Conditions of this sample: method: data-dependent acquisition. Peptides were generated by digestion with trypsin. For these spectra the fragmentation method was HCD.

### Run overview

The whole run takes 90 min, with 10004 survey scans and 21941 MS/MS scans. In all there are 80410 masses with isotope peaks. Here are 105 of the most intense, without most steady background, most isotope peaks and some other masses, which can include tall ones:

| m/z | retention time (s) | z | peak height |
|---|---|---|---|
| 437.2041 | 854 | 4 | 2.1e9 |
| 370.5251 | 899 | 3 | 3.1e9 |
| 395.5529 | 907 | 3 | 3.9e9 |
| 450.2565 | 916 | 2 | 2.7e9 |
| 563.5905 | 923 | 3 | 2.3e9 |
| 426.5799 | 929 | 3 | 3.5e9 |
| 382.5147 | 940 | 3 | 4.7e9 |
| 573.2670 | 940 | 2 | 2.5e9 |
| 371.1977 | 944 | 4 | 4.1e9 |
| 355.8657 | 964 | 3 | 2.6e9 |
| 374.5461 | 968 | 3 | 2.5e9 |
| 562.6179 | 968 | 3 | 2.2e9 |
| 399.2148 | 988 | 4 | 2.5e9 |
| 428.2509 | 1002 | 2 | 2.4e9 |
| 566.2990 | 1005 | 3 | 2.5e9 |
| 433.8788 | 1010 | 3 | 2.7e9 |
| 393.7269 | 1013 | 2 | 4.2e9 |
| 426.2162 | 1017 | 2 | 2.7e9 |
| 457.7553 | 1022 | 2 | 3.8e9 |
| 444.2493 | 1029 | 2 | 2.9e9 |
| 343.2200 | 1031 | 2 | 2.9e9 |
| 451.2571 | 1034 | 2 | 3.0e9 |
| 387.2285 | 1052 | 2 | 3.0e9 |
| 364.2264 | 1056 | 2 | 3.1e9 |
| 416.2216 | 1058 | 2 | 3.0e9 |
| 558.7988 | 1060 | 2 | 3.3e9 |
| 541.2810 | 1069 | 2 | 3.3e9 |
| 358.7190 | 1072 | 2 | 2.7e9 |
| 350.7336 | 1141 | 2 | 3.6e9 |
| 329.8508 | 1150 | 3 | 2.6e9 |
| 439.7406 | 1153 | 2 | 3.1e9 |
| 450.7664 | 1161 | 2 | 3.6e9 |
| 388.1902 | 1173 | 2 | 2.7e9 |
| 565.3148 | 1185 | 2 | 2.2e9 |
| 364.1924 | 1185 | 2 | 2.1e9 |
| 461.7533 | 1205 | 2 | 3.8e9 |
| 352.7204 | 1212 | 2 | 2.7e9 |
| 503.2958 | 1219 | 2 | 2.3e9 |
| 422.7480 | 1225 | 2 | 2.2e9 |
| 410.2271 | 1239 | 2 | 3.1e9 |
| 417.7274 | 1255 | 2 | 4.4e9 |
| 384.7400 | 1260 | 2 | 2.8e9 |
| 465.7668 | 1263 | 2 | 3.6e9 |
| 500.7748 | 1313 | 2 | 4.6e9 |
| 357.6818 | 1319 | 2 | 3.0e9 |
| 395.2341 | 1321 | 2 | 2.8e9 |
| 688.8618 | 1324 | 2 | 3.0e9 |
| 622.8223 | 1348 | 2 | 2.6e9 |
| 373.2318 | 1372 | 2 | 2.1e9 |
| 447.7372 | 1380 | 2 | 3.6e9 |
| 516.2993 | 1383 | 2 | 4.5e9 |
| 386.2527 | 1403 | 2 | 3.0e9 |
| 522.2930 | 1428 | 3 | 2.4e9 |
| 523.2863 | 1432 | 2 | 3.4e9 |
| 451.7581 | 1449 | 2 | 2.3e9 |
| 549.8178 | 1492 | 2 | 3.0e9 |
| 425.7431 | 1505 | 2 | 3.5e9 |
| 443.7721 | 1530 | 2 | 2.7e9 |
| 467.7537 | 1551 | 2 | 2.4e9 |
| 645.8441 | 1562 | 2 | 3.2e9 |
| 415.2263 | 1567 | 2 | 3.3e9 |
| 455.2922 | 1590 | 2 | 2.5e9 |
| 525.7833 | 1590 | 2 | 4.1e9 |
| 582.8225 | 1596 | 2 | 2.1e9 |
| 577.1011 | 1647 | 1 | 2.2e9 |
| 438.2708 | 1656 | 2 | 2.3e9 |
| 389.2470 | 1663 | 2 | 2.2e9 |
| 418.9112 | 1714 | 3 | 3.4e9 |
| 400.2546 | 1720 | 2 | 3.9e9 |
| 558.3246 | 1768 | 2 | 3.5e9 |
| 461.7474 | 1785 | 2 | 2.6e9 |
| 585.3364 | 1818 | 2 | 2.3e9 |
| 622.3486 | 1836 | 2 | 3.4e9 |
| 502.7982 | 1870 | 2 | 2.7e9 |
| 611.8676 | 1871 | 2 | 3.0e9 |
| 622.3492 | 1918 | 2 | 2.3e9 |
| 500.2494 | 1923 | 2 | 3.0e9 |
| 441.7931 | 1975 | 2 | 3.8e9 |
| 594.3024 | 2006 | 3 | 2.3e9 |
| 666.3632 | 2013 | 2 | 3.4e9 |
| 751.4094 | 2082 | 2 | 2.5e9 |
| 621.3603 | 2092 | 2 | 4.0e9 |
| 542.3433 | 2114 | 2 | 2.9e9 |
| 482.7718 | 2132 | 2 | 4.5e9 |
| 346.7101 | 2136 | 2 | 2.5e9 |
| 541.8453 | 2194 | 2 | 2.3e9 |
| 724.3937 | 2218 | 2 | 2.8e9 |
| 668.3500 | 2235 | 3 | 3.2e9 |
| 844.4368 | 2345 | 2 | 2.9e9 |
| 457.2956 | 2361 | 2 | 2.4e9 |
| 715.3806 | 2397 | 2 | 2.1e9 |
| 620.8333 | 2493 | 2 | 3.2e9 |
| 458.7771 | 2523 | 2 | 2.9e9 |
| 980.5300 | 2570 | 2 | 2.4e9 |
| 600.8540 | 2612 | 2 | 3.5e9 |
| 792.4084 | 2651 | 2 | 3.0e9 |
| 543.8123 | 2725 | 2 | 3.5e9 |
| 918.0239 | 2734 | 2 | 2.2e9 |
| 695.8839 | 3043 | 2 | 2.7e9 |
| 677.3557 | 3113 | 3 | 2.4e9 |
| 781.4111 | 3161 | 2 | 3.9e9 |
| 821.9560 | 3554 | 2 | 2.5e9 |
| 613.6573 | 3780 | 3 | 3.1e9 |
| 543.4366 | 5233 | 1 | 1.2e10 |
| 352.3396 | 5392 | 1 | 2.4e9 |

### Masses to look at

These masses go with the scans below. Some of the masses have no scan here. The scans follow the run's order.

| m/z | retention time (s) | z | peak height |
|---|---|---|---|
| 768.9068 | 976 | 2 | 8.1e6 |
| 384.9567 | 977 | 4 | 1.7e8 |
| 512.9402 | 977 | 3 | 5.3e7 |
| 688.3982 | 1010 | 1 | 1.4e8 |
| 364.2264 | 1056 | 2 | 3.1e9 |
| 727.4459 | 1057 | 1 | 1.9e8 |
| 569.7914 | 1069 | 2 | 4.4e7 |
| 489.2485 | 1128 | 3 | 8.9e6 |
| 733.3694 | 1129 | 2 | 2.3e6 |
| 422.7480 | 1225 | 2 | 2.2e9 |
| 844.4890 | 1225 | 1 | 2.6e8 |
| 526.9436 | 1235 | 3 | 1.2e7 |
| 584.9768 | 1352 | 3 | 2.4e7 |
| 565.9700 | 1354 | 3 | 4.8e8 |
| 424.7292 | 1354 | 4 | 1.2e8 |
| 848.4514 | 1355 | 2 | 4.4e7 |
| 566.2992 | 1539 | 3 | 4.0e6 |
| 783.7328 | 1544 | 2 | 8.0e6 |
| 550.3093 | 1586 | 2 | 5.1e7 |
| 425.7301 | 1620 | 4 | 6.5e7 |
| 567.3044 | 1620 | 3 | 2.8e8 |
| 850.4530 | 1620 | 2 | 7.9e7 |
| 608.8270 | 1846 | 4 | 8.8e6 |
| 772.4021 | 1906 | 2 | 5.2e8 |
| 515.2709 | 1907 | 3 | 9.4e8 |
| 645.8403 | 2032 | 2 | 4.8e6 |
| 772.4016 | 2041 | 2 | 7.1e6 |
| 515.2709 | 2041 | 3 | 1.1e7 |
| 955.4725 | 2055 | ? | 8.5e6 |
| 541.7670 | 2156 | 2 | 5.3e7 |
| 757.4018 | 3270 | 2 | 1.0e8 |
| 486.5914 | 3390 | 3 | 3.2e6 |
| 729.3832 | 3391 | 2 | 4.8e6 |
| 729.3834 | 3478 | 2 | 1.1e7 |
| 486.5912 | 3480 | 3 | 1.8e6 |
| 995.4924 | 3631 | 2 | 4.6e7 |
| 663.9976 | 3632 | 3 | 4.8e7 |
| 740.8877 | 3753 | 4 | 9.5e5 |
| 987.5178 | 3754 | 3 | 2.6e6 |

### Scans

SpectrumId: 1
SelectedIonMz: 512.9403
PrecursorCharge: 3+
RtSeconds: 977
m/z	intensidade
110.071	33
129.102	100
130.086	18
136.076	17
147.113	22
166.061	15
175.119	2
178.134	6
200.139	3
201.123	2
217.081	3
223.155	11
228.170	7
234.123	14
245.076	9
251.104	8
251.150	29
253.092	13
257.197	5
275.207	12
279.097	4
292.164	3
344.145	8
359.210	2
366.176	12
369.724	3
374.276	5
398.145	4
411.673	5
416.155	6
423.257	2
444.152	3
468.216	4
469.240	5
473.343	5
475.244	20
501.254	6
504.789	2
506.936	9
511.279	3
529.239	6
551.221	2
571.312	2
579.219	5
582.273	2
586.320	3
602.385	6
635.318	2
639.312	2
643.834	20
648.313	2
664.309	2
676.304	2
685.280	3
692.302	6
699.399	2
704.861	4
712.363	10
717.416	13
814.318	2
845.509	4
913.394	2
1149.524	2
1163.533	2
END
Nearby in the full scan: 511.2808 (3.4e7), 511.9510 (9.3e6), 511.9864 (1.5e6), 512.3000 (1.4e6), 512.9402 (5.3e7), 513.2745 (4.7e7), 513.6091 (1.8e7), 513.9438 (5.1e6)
Candidate: LHDYYKDEVVKK
How sure: 0.99
Labelled peaks:
- 129.102: y1-H2O
- 110.071: immonium H
- 251.150: b2
- 147.113: y1
- 643.834: y10 2+
- 475.244: y11 3+
- 130.086: y1-NH3
- 136.076: immonium Y
- 253.092: int HD
- 717.416: y6
- 366.176: b3
- 275.207: y2
- 223.155: a2
- 712.363: y11 2+
- 506.936: precursor-H2O 3+
- 245.076: int DE
- 344.145: int DEV
- 251.104: int DY-CO
- 228.170: int VK
- 692.302: b5
- 416.155: int HDY
- 529.239: b4
- 602.385: y5
- 374.276: y3
- 473.343: y4
- 257.197: y2-H2O
- 579.219: int HDYY
- 845.509: y7
- 279.097: int DY
- 468.216: b7 2+
- 586.320: y9 2+
- 292.164: int YK
- 217.081: int DE-CO
- 504.789: y8 2+
- 635.318: y10-NH3 2+
- 664.309: a5
- 423.257: y7 2+
- 582.273: b9 2+
- 699.399: y6-H2O
- 1163.533: b9
- 359.210: y6 2+

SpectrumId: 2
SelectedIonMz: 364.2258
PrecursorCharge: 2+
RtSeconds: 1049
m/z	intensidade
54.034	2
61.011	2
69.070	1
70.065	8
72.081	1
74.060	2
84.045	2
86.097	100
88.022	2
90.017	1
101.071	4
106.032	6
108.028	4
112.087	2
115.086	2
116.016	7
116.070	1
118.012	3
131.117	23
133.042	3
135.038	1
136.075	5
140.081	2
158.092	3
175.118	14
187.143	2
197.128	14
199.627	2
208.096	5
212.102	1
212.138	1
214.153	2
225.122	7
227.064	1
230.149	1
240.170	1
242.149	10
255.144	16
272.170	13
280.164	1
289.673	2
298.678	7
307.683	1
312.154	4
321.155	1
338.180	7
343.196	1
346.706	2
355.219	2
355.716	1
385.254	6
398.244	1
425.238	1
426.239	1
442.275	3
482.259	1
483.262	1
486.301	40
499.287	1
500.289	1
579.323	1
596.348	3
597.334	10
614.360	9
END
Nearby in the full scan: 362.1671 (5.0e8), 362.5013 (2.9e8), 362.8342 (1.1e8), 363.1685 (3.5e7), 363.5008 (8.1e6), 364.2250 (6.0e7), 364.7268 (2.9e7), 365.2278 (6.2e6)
Candidate: LAGTLPR
How sure: 0.95
Labelled peaks:
- 86.097: immonium L/I
- 486.301: y4
- 255.144: y2-NH3
- 175.118: y1
- 272.170: y2
- 242.149: b3
- 597.334: y6-NH3
- 614.360: y6
- 70.065: immonium P
- 298.678: y6-H2O 2+
- 385.254: y3
- 596.348: y6-H2O
- 158.092: y1-NH3
- 214.153: a3
- 112.087: immonium R-NH3
- 355.219: precursor-H2O 2+
- 74.060: immonium T
- 343.196: b4
- 307.683: y6 2+

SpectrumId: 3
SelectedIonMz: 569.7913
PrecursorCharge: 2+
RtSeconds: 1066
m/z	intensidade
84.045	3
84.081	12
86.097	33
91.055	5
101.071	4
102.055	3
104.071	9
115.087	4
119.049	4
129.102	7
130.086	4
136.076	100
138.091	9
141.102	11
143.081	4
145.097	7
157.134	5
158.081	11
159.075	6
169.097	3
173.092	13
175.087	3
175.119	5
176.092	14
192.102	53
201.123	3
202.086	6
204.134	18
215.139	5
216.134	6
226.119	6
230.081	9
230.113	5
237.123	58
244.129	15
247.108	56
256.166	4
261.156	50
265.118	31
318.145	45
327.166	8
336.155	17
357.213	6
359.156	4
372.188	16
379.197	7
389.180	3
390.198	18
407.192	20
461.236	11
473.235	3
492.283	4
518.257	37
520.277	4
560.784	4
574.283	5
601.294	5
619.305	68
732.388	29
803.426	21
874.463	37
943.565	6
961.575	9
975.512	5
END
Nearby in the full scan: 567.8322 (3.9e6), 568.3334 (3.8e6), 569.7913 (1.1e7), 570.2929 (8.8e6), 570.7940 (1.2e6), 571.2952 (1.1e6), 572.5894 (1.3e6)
Candidate: YTAAITGAE[Carbamidomethyl]GK
How sure: 0.60
Close rivals: YTAAITGAEGK[Carbamidomethyl], probability 0.10
Labelled peaks, taking the likeliest candidate:
- 136.076: immonium Y
- 619.305: y6
- 237.123: a2
- 247.108: b2-H2O
- 318.145: b3-H2O
- 874.463: y9
- 518.257: y5
- 86.097: immonium L/I
- 265.118: b2
- 732.388: y7
- 803.426: y8
- 407.192: b4
- 204.134: y2
- 390.198: y3
- 336.155: b3
- 372.188: y3-H2O
- 244.129: int TAA
- 173.092: int TA
- 84.081: immonium K-NH3
- 461.236: y4
- 145.097: int TA-CO
- 379.197: a4
- 129.102: y1-H2O
- 357.213: int TAAI
- 226.119: int TAA-H2O
- 159.075: int TG
- 230.113: int TGA
- 975.512: y10
- 215.139: int IT
- 601.294: y6-H2O
- 143.081: int AA
- 130.086: y1-NH3
- 256.166: int AAI
- 520.277: b5
- 492.283: a5
- 560.784: precursor-H2O 2+
- 115.087: int AA-CO
- 389.180: b4-H2O

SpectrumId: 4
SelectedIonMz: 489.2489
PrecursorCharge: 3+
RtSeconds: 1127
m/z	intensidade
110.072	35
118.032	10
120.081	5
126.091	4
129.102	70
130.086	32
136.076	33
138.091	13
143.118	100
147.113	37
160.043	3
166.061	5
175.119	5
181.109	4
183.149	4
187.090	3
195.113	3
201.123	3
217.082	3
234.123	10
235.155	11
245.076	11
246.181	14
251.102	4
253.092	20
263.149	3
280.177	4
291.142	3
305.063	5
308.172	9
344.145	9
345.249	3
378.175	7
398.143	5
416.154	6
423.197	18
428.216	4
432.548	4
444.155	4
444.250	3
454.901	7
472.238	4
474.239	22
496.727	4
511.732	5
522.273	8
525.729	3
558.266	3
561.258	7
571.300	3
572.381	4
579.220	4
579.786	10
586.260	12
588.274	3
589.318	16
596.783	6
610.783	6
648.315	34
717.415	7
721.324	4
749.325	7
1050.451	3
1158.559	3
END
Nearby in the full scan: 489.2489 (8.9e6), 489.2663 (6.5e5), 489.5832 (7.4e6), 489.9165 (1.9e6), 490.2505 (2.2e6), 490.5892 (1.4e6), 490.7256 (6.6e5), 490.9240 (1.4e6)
Candidate: [Carbamidomethyl]-LHDYYKDEVVK
How sure: 0.85
Labelled peaks:
- 143.118: a1
- 129.102: y1-H2O
- 147.113: y1
- 110.072: immonium H
- 648.315: y10 2+
- 136.076: immonium Y
- 130.086: y1-NH3
- 253.092: int HD
- 423.197: b3
- 589.318: y5
- 246.181: y2
- 586.260: b4
- 245.076: int DE
- 579.786: y9 2+
- 308.172: b2
- 344.145: int DEV
- 522.273: y8 2+
- 717.415: y6
- 749.325: b5
- 416.154: int HDY
- 610.783: b9 2+
- 579.220: int HDYY
- 432.548: y10 3+
- 280.177: a2
- 496.727: b7 2+
- 472.238: int KDEV
- 558.266: a4
- 1158.559: y9
- 345.249: y3
- 217.082: int DE-CO

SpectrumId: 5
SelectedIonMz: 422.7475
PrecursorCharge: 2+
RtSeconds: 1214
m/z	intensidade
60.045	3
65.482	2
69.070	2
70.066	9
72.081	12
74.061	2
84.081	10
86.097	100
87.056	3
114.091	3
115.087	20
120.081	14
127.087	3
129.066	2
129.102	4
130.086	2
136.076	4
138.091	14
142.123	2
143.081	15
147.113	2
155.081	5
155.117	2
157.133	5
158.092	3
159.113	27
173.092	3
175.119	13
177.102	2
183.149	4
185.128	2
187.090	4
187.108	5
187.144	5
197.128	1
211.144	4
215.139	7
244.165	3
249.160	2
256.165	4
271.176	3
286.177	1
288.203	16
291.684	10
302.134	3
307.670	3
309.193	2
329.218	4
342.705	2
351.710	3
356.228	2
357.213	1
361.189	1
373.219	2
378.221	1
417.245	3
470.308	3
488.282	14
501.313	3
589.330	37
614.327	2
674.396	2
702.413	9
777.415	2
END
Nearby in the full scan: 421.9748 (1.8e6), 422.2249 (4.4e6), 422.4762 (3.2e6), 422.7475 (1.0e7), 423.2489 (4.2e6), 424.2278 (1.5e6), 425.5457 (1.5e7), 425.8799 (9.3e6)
Candidate: AAITAEIR
How sure: 0.99
Labelled peaks:
- 86.097: immonium L/I
- 589.330: y5
- 115.087: a2
- 288.203: y2
- 143.081: b2
- 488.282: y4
- 175.119: y1
- 702.413: y6
- 215.139: int IT
- 157.133: int AI-CO
- 187.144: int IT-CO
- 155.081: int TA-H2O
- 256.165: b3
- 329.218: a4
- 417.245: y3
- 351.710: y6 2+
- 173.092: int TA
- 302.134: int TAE
- 271.176: y2-NH3
- 158.092: y1-NH3
- 342.705: y6-H2O 2+
- 185.128: int AI
- 74.061: immonium T
- 378.221: y7-H2O 2+
- 286.177: int AIT
- 197.128: int IT-H2O
- 357.213: b4

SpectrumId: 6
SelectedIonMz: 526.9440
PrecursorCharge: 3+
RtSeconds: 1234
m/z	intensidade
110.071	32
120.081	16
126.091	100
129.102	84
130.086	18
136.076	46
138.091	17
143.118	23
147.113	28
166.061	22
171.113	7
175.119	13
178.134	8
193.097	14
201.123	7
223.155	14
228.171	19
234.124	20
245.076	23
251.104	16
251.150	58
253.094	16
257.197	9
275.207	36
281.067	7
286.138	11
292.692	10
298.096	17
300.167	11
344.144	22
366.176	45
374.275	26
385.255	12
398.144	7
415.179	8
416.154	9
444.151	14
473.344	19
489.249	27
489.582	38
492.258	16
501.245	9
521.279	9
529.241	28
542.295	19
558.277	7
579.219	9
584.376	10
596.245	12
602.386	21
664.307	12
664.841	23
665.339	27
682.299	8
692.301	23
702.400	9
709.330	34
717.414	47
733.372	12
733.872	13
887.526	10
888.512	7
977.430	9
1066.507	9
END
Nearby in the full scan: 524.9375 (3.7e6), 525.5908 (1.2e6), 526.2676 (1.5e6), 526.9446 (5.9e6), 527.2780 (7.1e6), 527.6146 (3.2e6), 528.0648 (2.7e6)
Against scan 1, this peptide measures about 42.01 Da heavier. The peaks in common include that scan's b4, b5, y1, y2, y3, y4, y5 and y6. Moved by the same mass, divided by the ion's charge: that scan's y7 to 887.526, y10 2+ to 664.841, y11 2+ to 733.372, y11 3+ to 489.249.
Candidate: LHDYYK[Acetyl]DEVVKK
How sure: 0.90
Labelled peaks:
- 126.091: immonium K(ac)-NH3
- 129.102: y1-H2O
- 251.150: b2
- 717.414: y6
- 136.076: immonium Y
- 366.176: b3
- 489.582: y11 3+ 13C
- 275.207: y2
- 110.071: immonium H
- 529.241: b4
- 147.113: y1
- 489.249: y11 3+
- 665.339: y10 2+ 13C
- 374.275: y3
- 143.118: immonium K(ac)
- 664.841: y10 2+
- 692.301: b5
- 344.144: int DEV
- 602.386: y5
- 473.344: y4
- 130.086: y1-NH3
- 223.155: a2
- 733.872: y11 2+ 13C
- 733.372: y11 2+
- 664.307: a5
- 584.376: y5-H2O
- 292.692: y5-H2O 2+
- 887.526: y7
- 257.197: y2-H2O
- 416.154: int HDY
- 501.245: a4
- 977.430: b7
- 579.219: int HDYY
- 415.179: int K[Acetyl]DE

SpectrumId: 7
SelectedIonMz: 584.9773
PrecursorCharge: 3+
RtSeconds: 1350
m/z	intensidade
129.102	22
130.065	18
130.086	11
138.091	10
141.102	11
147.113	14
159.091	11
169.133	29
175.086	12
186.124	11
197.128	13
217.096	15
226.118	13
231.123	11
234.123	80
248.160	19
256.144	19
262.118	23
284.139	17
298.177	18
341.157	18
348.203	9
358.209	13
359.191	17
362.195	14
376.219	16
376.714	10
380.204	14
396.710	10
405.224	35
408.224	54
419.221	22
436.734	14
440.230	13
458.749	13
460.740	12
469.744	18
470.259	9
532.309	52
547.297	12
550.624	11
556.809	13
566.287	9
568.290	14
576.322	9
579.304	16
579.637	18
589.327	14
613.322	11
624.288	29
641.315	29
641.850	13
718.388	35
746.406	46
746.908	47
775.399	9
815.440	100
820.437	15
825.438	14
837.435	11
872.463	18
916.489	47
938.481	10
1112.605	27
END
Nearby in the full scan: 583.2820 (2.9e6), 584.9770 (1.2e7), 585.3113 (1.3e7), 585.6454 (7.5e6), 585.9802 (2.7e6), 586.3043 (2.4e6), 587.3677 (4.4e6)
Candidate: NFGKH[Carbamidomethyl]PVTPWGVQTK
How sure: 0.45
Close rivals: NFGK[Carbamidomethyl]HPVTPWGVQTK, probability 0.25
Labelled peaks, taking the likeliest candidate:
- 815.440: y7
- 234.123: a2
- 408.224: y7 2+
- 532.309: y5
- 916.489: y8
- 746.908: y13 2+ 13C
- 746.406: y13 2+
- 718.388: y6
- 624.288: b5-NH3
- 169.133: int PV-CO
- 641.315: b5
- 1112.605: y10
- 262.118: b2
- 129.102: y1-H2O
- 419.221: b7 2+
- 248.160: y2
- 256.144: int PW-CO
- 469.744: b8 2+
- 579.637: precursor-NH3 3+ 13C
- 298.177: int PVT
- 359.191: y3-NH3
- 284.139: int PW
- 376.219: y3
- 579.304: precursor-NH3 3+
- 147.113: y1
- 568.290: int PWGVQ
- 380.204: int GKH[Carbamidomethyl]
- 197.128: int PV
- 440.230: int PWGV
- 358.209: y3-H2O
- 458.749: y8 2+
- 556.809: y10 2+
- 460.740: b8-H2O 2+
- 159.091: immonium W
- 837.435: b7
- 613.322: a5
- 186.124: int GK
- 130.086: y1-NH3
- 938.481: b8

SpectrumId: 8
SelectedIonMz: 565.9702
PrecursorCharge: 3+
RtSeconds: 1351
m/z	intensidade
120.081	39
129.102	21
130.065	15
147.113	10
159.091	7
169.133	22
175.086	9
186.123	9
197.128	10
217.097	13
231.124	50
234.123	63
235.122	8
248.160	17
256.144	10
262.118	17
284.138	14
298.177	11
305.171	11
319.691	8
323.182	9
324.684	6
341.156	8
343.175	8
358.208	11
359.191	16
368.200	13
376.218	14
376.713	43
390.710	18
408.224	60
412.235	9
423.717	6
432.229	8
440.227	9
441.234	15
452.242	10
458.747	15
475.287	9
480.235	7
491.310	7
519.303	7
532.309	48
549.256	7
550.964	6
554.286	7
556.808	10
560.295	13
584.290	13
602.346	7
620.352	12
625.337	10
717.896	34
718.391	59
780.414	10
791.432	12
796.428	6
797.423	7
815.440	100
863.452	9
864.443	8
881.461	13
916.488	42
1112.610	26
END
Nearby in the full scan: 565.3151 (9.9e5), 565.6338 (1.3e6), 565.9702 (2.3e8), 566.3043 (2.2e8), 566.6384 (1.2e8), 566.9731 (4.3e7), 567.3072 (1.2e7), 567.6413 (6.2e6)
Candidate: NFGKHPVTPWGVQTK
How sure: 0.99
Labelled peaks:
- 815.440: y7
- 234.123: a2
- 408.224: y7 2+
- 718.391: y6
- 532.309: y5
- 916.488: y8
- 120.081: immonium F
- 717.896: y13 2+
- 1112.610: y10
- 169.133: int PV-CO
- 129.102: y1-H2O
- 390.710: b7 2+
- 248.160: y2
- 262.118: b2
- 359.191: y3-NH3
- 458.747: y8 2+
- 441.234: b8 2+
- 376.218: y3
- 284.138: b5-NH3 2+
- 881.461: b8
- 560.295: precursor-NH3 3+
- 584.290: b5
- 791.432: y14 2+
- 358.208: y3-H2O
- 298.177: int PVT
- 625.337: y11 2+
- 556.808: y10 2+
- 197.128: int PV
- 780.414: b7
- 147.113: y1
- 440.227: int PWGV
- 323.182: int GKH
- 863.452: b8-H2O
- 475.287: y4
- 186.123: int GK
- 864.443: b8-NH3
- 343.175: int WGV
- 432.229: b8-H2O 2+
- 797.423: y7-H2O
- 159.091: immonium W

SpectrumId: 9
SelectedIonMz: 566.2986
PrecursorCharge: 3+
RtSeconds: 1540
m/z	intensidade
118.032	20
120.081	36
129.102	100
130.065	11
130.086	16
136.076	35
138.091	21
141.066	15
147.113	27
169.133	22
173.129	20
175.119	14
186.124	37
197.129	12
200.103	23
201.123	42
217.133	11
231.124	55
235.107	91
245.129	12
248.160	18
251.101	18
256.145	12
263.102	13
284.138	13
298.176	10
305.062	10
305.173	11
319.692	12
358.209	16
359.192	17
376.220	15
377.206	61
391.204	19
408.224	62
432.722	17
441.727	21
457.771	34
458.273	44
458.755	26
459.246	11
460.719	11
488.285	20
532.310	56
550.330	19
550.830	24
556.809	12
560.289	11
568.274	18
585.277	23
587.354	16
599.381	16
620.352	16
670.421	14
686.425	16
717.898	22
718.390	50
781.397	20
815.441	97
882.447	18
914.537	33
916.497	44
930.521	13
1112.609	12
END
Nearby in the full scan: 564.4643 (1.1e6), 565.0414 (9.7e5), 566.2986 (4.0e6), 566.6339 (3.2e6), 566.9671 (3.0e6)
Against scan 8, the neutral mass is about 0.99 Da heavier. The peaks in common include that scan's y5, y6, y7, y7 2+, y8, y10, y10 2+ and y13 2+. Moved by the same mass, divided by the ion's charge: that scan's b2 to 263.102, b5 to 585.277, b7 to 781.397, b7 2+ to 391.204, b8 to 882.447.
Candidate: N[Deamidated]FGKHPVTPWGVQTK
How sure: 0.98
Labelled peaks:
- 129.102: y1-H2O
- 815.441: y7
- 235.107: a2
- 408.224: y7 2+
- 532.310: y5
- 718.390: y6
- 916.497: y8
- 201.123: int VT
- 186.124: int GK
- 120.081: immonium F
- 147.113: y1
- 585.277: b5
- 169.133: int PV-CO
- 717.898: y13 2+
- 441.727: b8 2+
- 173.129: int VT-CO
- 781.397: b7
- 391.204: b7 2+
- 248.160: y2
- 882.447: b8
- 432.722: b8-H2O 2+
- 359.192: y3-NH3
- 130.086: y1-NH3
- 358.209: y3-H2O
- 376.220: y3
- 284.138: b5-H2O 2+
- 263.102: b2
- 556.809: y10 2+
- 197.129: int PV
- 1112.609: y10
- 560.289: precursor-H2O 3+
- 298.176: int PVT

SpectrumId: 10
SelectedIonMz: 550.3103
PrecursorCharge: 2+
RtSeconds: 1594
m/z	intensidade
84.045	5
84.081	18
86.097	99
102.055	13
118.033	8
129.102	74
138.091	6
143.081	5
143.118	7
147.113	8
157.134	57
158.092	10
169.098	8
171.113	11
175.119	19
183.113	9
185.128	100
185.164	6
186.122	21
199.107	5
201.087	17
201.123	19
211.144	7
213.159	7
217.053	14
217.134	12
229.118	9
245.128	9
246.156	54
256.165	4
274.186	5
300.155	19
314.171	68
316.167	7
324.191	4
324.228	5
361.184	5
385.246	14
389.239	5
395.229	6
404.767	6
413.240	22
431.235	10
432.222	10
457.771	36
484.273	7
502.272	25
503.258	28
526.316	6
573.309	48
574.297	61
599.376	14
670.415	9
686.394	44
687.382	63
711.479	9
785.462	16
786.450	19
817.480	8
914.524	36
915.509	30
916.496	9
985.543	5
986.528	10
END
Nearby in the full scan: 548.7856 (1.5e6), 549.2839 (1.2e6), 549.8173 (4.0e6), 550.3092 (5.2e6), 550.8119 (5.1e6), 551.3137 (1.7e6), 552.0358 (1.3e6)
Candidate: IVAEIAGAEAR
How sure: 0.99
Labelled peaks:
- 86.097: immonium L/I
- 687.382: y7
- 574.297: y6
- 246.156: y2
- 503.258: y5
- 413.240: b4
- 175.119: y1
- 300.155: int VAE
- 385.246: a4
- 102.055: immonium E
- 986.528: y10
- 158.092: y1-NH3
- 213.159: b2
- 526.316: b5
- 185.164: a2
- 395.229: b4-H2O
- 84.045: immonium E-H2O
Likely co-fragmented peptide: LAEVLAAANAR (2+, m/z 549.82): b2 185.128, b3 314.171, y4 431.235, y5 502.272, y6 573.309, y7 686.394, y8 785.462, y10 985.543

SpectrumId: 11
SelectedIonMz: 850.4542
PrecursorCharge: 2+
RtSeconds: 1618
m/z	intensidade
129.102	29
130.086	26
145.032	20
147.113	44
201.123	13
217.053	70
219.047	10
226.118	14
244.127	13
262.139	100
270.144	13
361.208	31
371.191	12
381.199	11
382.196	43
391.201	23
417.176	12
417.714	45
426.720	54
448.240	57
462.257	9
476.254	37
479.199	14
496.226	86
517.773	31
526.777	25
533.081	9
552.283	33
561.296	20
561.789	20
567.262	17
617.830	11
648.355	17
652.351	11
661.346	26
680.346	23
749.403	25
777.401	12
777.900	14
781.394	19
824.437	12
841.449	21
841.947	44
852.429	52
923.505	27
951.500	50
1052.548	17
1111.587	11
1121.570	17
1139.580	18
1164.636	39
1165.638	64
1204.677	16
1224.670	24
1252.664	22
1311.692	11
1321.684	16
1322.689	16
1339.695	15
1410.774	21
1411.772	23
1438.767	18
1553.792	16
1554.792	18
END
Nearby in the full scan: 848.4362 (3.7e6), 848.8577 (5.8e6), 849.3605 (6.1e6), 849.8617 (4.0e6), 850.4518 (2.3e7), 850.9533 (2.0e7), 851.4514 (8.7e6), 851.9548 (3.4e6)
Candidate: RSHDALTAVTSLSVDK
How sure: 0.99
Labelled peaks:
- 262.139: y2
- 496.226: b4
- 448.240: y4
- 426.720: b8 2+
- 852.429: b8
- 951.500: b9
- 417.714: b8-H2O 2+
- 147.113: y1
- 476.254: b9 2+
- 517.773: b10-H2O 2+
- 361.208: y3
- 129.102: y1-H2O
- 923.505: a9
- 130.086: y1-NH3
- 661.346: b13-H2O 2+
- 526.777: b10 2+
- 749.403: y7
- 1224.670: a12
- 680.346: b6
- 1411.772: a14 13C
- 1252.664: b12
- 841.449: precursor-H2O 2+
- 1410.774: a14
- 781.394: b7
- 1554.792: b15 13C
- 1139.580: b11
- 1438.767: b14
- 1121.570: b11-H2O
- 567.262: b5
- 648.355: y6
- 1052.548: b10
- 1553.792: b15
- 1204.677: y12
- 1322.689: b13-H2O 13C
- 1321.684: b13-H2O
- 1339.695: b13
- 777.900: b15 2+ 13C
- 479.199: b4-NH3
- 201.123: int VT
- 244.127: y2-H2O
- 824.437: a8
- 777.401: b15 2+
- 617.830: b12-H2O 2+
- 652.351: a6
- 381.199: b3
- 1111.587: a11
- 1311.692: a13

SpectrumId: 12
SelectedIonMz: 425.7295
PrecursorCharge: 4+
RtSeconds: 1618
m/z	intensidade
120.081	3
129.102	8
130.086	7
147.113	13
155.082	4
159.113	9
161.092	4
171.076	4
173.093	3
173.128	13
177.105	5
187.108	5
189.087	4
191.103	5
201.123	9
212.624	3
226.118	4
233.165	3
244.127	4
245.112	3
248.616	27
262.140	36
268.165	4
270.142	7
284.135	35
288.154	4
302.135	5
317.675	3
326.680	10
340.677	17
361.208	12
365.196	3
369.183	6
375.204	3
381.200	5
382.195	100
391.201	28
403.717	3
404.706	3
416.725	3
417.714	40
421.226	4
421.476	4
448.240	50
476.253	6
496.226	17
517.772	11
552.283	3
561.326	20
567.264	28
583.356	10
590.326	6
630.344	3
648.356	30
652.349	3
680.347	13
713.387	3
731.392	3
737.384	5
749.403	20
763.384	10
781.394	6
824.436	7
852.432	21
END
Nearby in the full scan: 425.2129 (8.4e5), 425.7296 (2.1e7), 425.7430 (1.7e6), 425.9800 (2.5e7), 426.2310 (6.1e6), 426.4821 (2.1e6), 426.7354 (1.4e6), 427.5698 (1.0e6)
Same neutral mass as scan 11, in a different charge state and at about the same time. Recurring here: that scan's b8, b9 2+, y1, y2, y3, y4, y6 and y7.
Candidate: RSHDALTAVTSLSVDK
How sure: 0.99
Labelled peaks:
- 382.195: b7-H2O 2+
- 448.240: y4
- 417.714: b8-H2O 2+
- 262.140: y2
- 284.135: b5 2+
- 648.356: y6
- 391.201: b7 2+
- 567.264: b5
- 248.616: b4 2+
- 852.432: b8
- 749.403: y7
- 561.326: y5
- 340.677: b6 2+
- 496.226: b4
- 680.347: b6
- 173.128: int VT-CO
- 147.113: y1
- 361.208: y3
- 517.772: b10-H2O 2+
- 763.384: b7-H2O
- 201.123: int VT
- 159.113: int SV-CO
- 129.102: y1-H2O
- 270.142: int VTS-H2O
- 824.436: a8
- 130.086: y1-NH3
- 781.394: b7
- 476.253: b9 2+
- 381.200: b3
- 187.108: int SV
- 302.135: int SVD
- 191.103: b3 2+
- 155.082: int TA-H2O
- 189.087: int TS
- 171.076: int TS-H2O
- 421.476: precursor-NH3 4+
- 161.092: int TS-CO
- 244.127: y2-H2O
- 288.154: int VTS
- 421.226: precursor-H2O 4+
- 630.344: y6-H2O
- 652.349: a6
- 245.112: y2-NH3
- 375.204: y7 2+
- 731.392: y7-H2O
- 173.093: int TA

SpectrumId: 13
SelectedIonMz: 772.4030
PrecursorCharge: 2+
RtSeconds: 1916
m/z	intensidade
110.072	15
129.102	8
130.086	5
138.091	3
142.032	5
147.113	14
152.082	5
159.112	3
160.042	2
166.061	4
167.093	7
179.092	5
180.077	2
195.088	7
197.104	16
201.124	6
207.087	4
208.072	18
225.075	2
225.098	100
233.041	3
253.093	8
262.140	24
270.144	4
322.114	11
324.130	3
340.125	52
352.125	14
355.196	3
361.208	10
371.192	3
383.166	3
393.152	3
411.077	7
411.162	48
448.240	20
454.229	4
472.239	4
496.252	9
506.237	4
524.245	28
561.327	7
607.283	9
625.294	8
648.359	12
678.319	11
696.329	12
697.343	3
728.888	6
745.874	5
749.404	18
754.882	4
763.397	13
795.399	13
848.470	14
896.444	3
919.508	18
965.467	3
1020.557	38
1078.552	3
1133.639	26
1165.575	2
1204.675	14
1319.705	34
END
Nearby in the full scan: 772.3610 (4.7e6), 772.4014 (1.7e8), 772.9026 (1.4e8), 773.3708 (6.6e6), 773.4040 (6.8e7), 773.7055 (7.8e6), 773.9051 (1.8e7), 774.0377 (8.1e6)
Compared with scan 12, the neutral mass is about 156.10 Da lighter. Shared peaks include scan 12's y1, y2, y3, y4, y5, y6 and y7. Moved by the same mass: that scan's b3 to 225.098 (b2 here), b4 to 340.125 (b3 here), b5 to 411.162 (b4 here), b6 to 524.245 (b5 here), b7 to 625.294 (b6 here).
Candidate: SHDALTAVTSLSVDK
How sure: 0.99
Labelled peaks:
- 225.098: b2
- 340.125: b3
- 411.162: b4
- 1020.557: y10
- 1319.705: y13
- 524.245: b5
- 1133.639: y11
- 262.140: y2
- 448.240: y4
- 749.404: y7
- 919.508: y9
- 197.104: a2
- 110.072: immonium H
- 848.470: y8
- 1204.675: y12
- 147.113: y1
- 795.399: b8
- 763.397: precursor-H2O 2+
- 648.359: y6
- 696.329: b7
- 322.114: b3-H2O
- 678.319: b7-H2O
- 361.208: y3
- 607.283: b6-H2O
- 496.252: a5
- 625.294: b6
- 129.102: y1-H2O
- 253.093: int HD
- 561.327: y5
- 728.888: y14 2+
- 201.124: int VT
- 130.086: y1-NH3
- 207.087: b2-H2O
- 506.237: b5-H2O
- 324.130: int HDA
- 896.444: b9
- 383.166: a4
- 965.467: b10-H2O
- 1078.552: b11-H2O
- 393.152: b4-H2O
- 1165.575: b12-H2O

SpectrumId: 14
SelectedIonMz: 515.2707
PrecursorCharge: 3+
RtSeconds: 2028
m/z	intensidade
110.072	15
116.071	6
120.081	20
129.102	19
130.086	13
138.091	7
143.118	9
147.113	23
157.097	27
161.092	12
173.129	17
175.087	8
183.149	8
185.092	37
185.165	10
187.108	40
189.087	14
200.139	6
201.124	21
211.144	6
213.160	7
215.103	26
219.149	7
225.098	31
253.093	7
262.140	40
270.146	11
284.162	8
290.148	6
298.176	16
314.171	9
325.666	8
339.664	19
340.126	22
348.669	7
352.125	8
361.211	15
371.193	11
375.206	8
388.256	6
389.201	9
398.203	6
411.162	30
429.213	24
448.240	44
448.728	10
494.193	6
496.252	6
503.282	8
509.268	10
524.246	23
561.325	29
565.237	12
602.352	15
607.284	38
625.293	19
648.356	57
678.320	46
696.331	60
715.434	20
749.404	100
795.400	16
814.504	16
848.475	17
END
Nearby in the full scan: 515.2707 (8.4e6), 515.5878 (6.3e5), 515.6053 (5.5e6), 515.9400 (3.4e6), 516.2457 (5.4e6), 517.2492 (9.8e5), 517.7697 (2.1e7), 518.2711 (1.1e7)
The same neutral mass as scan 13, in a different charge state, but 2 min later. The peaks in common include that scan's y1, y2, y3, y4, y5, y6, y7 and y8.
Candidate: SHDALTAVTSLSVDK
How sure: 0.99
Labelled peaks:
- 749.404: y7
- 696.331: b7
- 648.356: y6
- 678.320: b7-H2O
- 448.240: y4
- 262.140: y2
- 187.108: int SV
- 607.284: b6-H2O
- 225.098: b2
- 411.162: b4
- 561.325: y5
- 147.113: y1
- 524.246: b5
- 340.126: b3
- 201.124: int VT
- 339.664: b7-H2O 2+
- 129.102: y1-H2O
- 625.293: b6
- 848.475: y8
- 173.129: int VT-CO
- 795.400: b8
- 110.072: immonium H
- 361.211: y3
- 189.087: int TS
- 130.086: y1-NH3
- 161.092: int TS-CO
- 448.728: b9 2+
- 509.268: precursor-H2O 3+
- 389.201: b8-H2O 2+
- 375.206: y7 2+
- 253.093: int HD
- 348.669: b7 2+
- 496.252: a5
- 398.203: b8 2+
Likely co-fragmented peptide: DVVLVDAGLK (2+, m/z 514.80): b2 215.103, b3 314.171, y4 388.256, y5 503.282, y6 602.352, y7 715.434, y8 814.504

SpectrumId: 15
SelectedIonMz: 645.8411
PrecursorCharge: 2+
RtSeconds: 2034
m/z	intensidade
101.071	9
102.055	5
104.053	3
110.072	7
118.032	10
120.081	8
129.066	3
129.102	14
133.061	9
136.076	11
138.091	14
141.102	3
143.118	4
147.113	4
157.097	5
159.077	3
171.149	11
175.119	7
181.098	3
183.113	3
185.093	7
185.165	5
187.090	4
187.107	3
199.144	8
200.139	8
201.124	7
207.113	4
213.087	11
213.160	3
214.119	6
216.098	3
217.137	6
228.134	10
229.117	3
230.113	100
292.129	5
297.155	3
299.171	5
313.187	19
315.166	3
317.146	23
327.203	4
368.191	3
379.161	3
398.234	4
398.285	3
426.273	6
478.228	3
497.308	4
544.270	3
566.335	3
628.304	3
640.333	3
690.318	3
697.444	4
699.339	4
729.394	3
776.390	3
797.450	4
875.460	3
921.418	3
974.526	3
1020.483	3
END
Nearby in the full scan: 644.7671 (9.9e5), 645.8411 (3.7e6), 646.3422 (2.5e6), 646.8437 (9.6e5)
Candidate: VVNIASYQVSPN
How sure: 0.99
Labelled peaks:
- 230.113: y2
- 317.146: y3
- 313.187: b3
- 213.087: y2-NH3
- 171.149: a2
- 136.076: immonium Y
- 228.134: int NI
- 101.071: immonium Q
- 133.061: y1
- 199.144: b2
- 200.139: int NI-CO
- 185.093: int SP
- 426.273: b4
- 214.119: int VN
- 292.129: int YQ
- 157.097: int SP-CO
- 299.171: int NIA
- 327.203: int VNI
- 497.308: b5
- 729.394: b7-H2O
- 875.460: b8
- 544.270: y5
- 478.228: int SYQV
- 315.166: int QVS
- 974.526: b9
- 187.107: int VS
- 159.077: int AS
- 297.155: int QVS-H2O
- 379.161: int SYQ

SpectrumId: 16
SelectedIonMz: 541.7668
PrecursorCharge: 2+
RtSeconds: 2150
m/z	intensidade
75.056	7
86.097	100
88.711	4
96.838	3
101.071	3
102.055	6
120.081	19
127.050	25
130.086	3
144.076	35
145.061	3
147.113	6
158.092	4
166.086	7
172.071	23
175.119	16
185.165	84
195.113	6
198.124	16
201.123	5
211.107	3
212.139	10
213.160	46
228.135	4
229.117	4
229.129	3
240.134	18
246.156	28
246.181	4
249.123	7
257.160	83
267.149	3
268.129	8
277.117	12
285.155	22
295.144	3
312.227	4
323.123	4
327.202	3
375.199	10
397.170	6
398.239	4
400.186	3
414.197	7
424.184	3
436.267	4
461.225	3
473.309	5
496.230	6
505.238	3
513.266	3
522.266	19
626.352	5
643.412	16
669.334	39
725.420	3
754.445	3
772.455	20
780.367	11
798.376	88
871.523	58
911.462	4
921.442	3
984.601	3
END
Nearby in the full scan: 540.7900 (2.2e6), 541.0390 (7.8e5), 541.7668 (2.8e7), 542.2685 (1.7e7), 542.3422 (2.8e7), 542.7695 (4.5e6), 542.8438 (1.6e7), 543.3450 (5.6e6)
Candidate: [Carbamidomethyl]-NIEFFEAR
How sure: 0.80
Labelled peaks:
- 86.097: immonium L/I
- 798.376: y6
- 257.160: a2
- 669.334: y5
- 144.076: a1
- 246.156: y2
- 172.071: b1
- 285.155: b2
- 120.081: immonium F
- 522.266: y4
- 175.119: y1
- 277.117: int EF
- 780.367: y6-H2O
- 375.199: y3
- 268.129: b2-NH3
- 249.123: int EF-CO
- 414.197: b3
- 397.170: b3-NH3
- 102.055: immonium E
- 158.092: y1-NH3
- 911.462: y7
- 229.129: y2-NH3
- 267.149: int FF-CO
- 295.144: int FF
- 505.238: y4-NH3
- 424.184: int EFF

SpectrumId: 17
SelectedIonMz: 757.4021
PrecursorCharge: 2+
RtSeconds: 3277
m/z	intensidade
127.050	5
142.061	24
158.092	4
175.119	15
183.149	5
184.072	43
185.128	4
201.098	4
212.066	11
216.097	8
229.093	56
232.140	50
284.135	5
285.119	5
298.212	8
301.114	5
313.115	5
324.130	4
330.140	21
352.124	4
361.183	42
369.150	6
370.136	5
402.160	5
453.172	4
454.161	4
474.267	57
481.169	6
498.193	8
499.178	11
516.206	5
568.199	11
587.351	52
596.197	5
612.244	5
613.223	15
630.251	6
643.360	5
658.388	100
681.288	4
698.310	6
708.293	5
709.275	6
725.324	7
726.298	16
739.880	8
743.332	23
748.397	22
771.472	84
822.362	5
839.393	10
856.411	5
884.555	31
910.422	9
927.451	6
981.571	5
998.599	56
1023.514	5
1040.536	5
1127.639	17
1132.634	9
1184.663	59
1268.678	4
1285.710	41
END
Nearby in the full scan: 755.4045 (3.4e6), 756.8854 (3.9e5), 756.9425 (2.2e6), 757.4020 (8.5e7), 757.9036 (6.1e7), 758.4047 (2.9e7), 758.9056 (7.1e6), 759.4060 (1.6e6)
Candidate: unknown

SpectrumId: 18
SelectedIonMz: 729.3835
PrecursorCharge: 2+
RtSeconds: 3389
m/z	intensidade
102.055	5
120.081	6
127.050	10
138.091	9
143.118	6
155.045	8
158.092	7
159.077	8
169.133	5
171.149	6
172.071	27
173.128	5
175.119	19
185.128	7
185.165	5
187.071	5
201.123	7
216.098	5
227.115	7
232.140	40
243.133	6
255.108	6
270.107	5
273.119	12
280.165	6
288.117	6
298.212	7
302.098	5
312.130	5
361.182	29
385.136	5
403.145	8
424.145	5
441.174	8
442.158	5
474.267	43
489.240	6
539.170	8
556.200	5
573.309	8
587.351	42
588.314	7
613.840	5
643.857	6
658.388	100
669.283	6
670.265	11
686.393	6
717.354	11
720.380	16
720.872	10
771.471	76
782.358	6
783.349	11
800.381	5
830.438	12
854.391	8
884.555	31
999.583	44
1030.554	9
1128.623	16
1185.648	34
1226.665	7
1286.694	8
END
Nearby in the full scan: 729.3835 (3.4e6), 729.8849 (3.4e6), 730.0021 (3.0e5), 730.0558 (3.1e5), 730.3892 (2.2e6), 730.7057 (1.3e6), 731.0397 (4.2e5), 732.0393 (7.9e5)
Candidate: GNTGEN[Deamidated]LLALLEGR
How sure: 0.99
Labelled peaks:
- 658.388: y6
- 771.471: y7
- 999.583: y9
- 474.267: y4
- 587.351: y5
- 232.140: y2
- 1185.648: y11
- 884.555: y8
- 361.182: y3
- 172.071: b2
- 175.119: y1
- 1128.623: y10
- 720.380: precursor-H2O 2+
- 273.119: b3
- 783.349: b8-NH3
- 670.265: b7-NH3
- 720.872: precursor-NH3 2+
- 159.077: int TG
- 403.145: int TGEN[Deamidated]
- 854.391: b9-NH3
- 1286.694: y12
- 155.045: b2-NH3
- 441.174: b5-H2O
- 298.212: int LLA
- 185.128: int LA
- 158.092: y1-NH3
- 669.283: b7-H2O
- 255.108: b3-H2O
- 243.133: int LE
- 288.117: int TGE
- 556.200: b6-H2O
- 102.055: immonium E
- 312.130: b4-H2O
- 216.098: int NT
- 187.071: int GE
- 442.158: b5-NH3
- 270.107: int TGE-H2O
- 800.381: b8
- 302.098: int GEN[Deamidated]

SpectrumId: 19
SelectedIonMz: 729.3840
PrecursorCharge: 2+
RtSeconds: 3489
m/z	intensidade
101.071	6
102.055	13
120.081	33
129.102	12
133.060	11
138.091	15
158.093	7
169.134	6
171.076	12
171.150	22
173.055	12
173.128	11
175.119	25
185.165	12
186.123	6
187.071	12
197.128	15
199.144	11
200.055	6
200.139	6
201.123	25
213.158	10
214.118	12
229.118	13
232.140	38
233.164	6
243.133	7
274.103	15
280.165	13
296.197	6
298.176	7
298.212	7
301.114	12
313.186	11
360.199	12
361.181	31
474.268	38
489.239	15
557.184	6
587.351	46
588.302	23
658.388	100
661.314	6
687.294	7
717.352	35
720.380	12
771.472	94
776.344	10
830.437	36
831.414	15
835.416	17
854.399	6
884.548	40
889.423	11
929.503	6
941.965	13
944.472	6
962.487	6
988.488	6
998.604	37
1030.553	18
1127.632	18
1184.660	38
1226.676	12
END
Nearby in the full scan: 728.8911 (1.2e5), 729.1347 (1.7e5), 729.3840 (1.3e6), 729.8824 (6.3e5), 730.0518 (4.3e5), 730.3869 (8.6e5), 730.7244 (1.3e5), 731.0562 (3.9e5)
Same precursor as scan 18, but 2 min later. A modification may sit on another residue here, which would move the fragments between the two sites. Recurring here: scan 18's y1, y2, y3, y4, y5, y6, y7 and y8.
Candidate: GN[Deamidated]TGENLLALLEGR
How sure: 0.98
Labelled peaks:
- 658.388: y6
- 771.472: y7
- 587.351: y5
- 884.548: y8
- 232.140: y2
- 474.268: y4
- 1184.660: y11
- 998.604: y9
- 361.181: y3
- 175.119: y1
- 1127.632: y10
- 274.103: b3
- 102.055: immonium E
- 173.055: b2
- 301.114: int GEN
- 187.071: int GE
- 720.380: precursor-H2O 2+
- 687.294: b7
- 158.093: y1-NH3
- 243.133: int LE
- 298.212: int LLA
- 557.184: b6-NH3

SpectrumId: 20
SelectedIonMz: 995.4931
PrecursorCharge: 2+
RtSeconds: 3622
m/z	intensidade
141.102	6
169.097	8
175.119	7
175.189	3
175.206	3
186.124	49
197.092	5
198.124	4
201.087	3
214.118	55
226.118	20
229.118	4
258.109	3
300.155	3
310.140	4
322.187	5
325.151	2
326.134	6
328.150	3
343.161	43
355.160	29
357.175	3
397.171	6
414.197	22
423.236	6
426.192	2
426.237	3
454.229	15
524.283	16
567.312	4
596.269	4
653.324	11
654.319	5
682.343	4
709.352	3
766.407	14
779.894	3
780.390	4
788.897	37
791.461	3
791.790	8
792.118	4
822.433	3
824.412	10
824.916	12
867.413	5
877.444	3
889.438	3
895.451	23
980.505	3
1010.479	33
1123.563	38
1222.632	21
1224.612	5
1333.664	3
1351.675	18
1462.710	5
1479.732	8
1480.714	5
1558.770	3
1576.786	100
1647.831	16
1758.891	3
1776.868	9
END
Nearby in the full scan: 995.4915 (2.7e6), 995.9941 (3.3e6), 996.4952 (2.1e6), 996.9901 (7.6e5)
Candidate: NVEAPQEVIDELETTFR
How sure: 0.99
Labelled peaks:
- 1576.786: y13
- 214.118: b2
- 186.124: a2
- 343.161: b3
- 1123.563: y9
- 788.897: y13 2+
- 1010.479: y8
- 355.160: int PQE
- 895.451: y7
- 414.197: b4
- 1222.632: y10
- 226.118: int PQ
- 1351.675: y11
- 524.283: y4
- 1647.831: y14
- 454.229: int PQEV
- 766.407: y6
- 824.916: y14 2+ 13C
- 653.324: y5
- 824.412: y14 2+
- 1776.868: y15
- 169.097: int AP
- 1479.732: y12
- 175.119: y1
- 423.236: y3
- 326.134: b3-NH3
- 397.171: b4-NH3
- 141.102: int AP-CO
- 322.187: y2
- 197.092: b2-NH3
- 1462.710: y12-NH3
- 867.413: b8
- 780.390: y13-NH3 2+
- 567.312: int PQEVI
- 229.118: int VE
- 682.343: int PQEVID
- 198.124: int PQ-CO
- 877.444: y7-H2O
- 300.155: int VEA
- 357.175: int QEV
- 980.505: b9
- 1558.770: y13-H2O
- 1333.664: y11-H2O
- 779.894: y13-H2O 2+
- 201.087: int EA
- 258.109: int QE
- 325.151: b3-H2O

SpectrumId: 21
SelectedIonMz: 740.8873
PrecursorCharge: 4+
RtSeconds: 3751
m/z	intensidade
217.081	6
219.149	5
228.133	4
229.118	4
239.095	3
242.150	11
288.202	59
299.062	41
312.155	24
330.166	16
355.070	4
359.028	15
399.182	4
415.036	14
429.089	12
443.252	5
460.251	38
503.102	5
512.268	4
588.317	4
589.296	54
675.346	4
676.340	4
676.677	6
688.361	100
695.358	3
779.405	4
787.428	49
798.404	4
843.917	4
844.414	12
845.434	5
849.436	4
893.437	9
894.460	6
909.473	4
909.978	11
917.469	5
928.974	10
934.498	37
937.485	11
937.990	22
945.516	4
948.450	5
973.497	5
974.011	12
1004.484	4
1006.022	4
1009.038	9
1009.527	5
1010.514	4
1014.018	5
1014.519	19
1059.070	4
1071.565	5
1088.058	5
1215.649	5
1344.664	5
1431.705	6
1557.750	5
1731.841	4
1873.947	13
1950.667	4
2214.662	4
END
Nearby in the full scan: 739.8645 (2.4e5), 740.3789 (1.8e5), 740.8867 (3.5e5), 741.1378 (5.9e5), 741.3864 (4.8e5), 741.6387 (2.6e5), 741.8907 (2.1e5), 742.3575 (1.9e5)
Candidate: ISELSEGQIDTLRDEVAK[Acetyl]FVVEGDLR
How sure: 0.90
Labelled peaks:
- 688.361: y6
- 288.202: y2
- 589.296: y5
- 787.428: y7
- 460.251: y4
- 934.498: y8
- 312.155: b3-H2O
- 330.166: b3
- 844.414: b8
- 242.150: int QI
- 928.974: b17 2+
- 893.437: b16 2+
- 217.081: int SE
- 676.677: b18 3+ 13C
- 917.469: y8-NH3
- 1557.750: b14
- 1014.018: b18 2+
- 443.252: b4
- 779.405: b14 2+
- 843.917: b15 2+
- 676.340: b18 3+
- 588.317: y10 2+
- 229.118: int ID
- 1059.070: y18 2+
- 512.268: b5-H2O

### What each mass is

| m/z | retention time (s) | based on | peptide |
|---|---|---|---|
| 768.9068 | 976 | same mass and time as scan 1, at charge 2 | LHDYYKDEVVKK |
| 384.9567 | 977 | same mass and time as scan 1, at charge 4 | LHDYYKDEVVKK |
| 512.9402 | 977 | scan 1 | LHDYYKDEVVKK |
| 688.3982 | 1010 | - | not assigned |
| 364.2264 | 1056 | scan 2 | LAGTLPR |
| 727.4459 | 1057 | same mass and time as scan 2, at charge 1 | LAGTLPR |
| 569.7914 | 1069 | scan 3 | YTAAITGAE[Carbamidomethyl]GK (uncertain) |
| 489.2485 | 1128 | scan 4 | [Carbamidomethyl]-LHDYYKDEVVK |
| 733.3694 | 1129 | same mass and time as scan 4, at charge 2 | [Carbamidomethyl]-LHDYYKDEVVK |
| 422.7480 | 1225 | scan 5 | AAITAEIR |
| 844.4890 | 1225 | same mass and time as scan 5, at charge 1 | AAITAEIR |
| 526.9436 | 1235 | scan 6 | LHDYYK[Acetyl]DEVVKK |
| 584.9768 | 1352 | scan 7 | NFGKH[Carbamidomethyl]PVTPWGVQTK (only a guess) |
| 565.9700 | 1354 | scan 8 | NFGKHPVTPWGVQTK |
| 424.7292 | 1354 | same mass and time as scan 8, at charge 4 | NFGKHPVTPWGVQTK |
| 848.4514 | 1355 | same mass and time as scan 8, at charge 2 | NFGKHPVTPWGVQTK |
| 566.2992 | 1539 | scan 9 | N[Deamidated]FGKHPVTPWGVQTK |
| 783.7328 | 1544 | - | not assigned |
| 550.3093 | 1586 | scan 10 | IVAEIAGAEAR |
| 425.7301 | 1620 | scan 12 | RSHDALTAVTSLSVDK |
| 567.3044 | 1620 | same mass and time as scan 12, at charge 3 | RSHDALTAVTSLSVDK |
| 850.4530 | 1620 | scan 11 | RSHDALTAVTSLSVDK |
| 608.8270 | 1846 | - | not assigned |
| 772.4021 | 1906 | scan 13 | SHDALTAVTSLSVDK |
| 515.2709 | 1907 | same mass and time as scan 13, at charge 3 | SHDALTAVTSLSVDK |
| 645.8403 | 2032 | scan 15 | VVNIASYQVSPN |
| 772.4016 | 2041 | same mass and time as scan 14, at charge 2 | SHDALTAVTSLSVDK |
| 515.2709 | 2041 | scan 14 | SHDALTAVTSLSVDK |
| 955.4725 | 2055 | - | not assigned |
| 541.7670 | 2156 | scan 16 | [Carbamidomethyl]-NIEFFEAR (uncertain) |
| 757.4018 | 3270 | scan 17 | not assigned |
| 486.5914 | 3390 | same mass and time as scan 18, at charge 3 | GNTGEN[Deamidated]LLALLEGR |
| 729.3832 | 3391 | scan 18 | GNTGEN[Deamidated]LLALLEGR |
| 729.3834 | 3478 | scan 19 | GN[Deamidated]TGENLLALLEGR |
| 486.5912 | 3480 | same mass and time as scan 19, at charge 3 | GN[Deamidated]TGENLLALLEGR |
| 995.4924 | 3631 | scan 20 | NVEAPQEVIDELETTFR |
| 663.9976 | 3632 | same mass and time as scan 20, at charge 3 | NVEAPQEVIDELETTFR |
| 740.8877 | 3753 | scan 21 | ISELSEGQIDTLRDEVAK[Acetyl]FVVEGDLR |
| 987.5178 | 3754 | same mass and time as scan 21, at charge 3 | ISELSEGQIDTLRDEVAK[Acetyl]FVVEGDLR |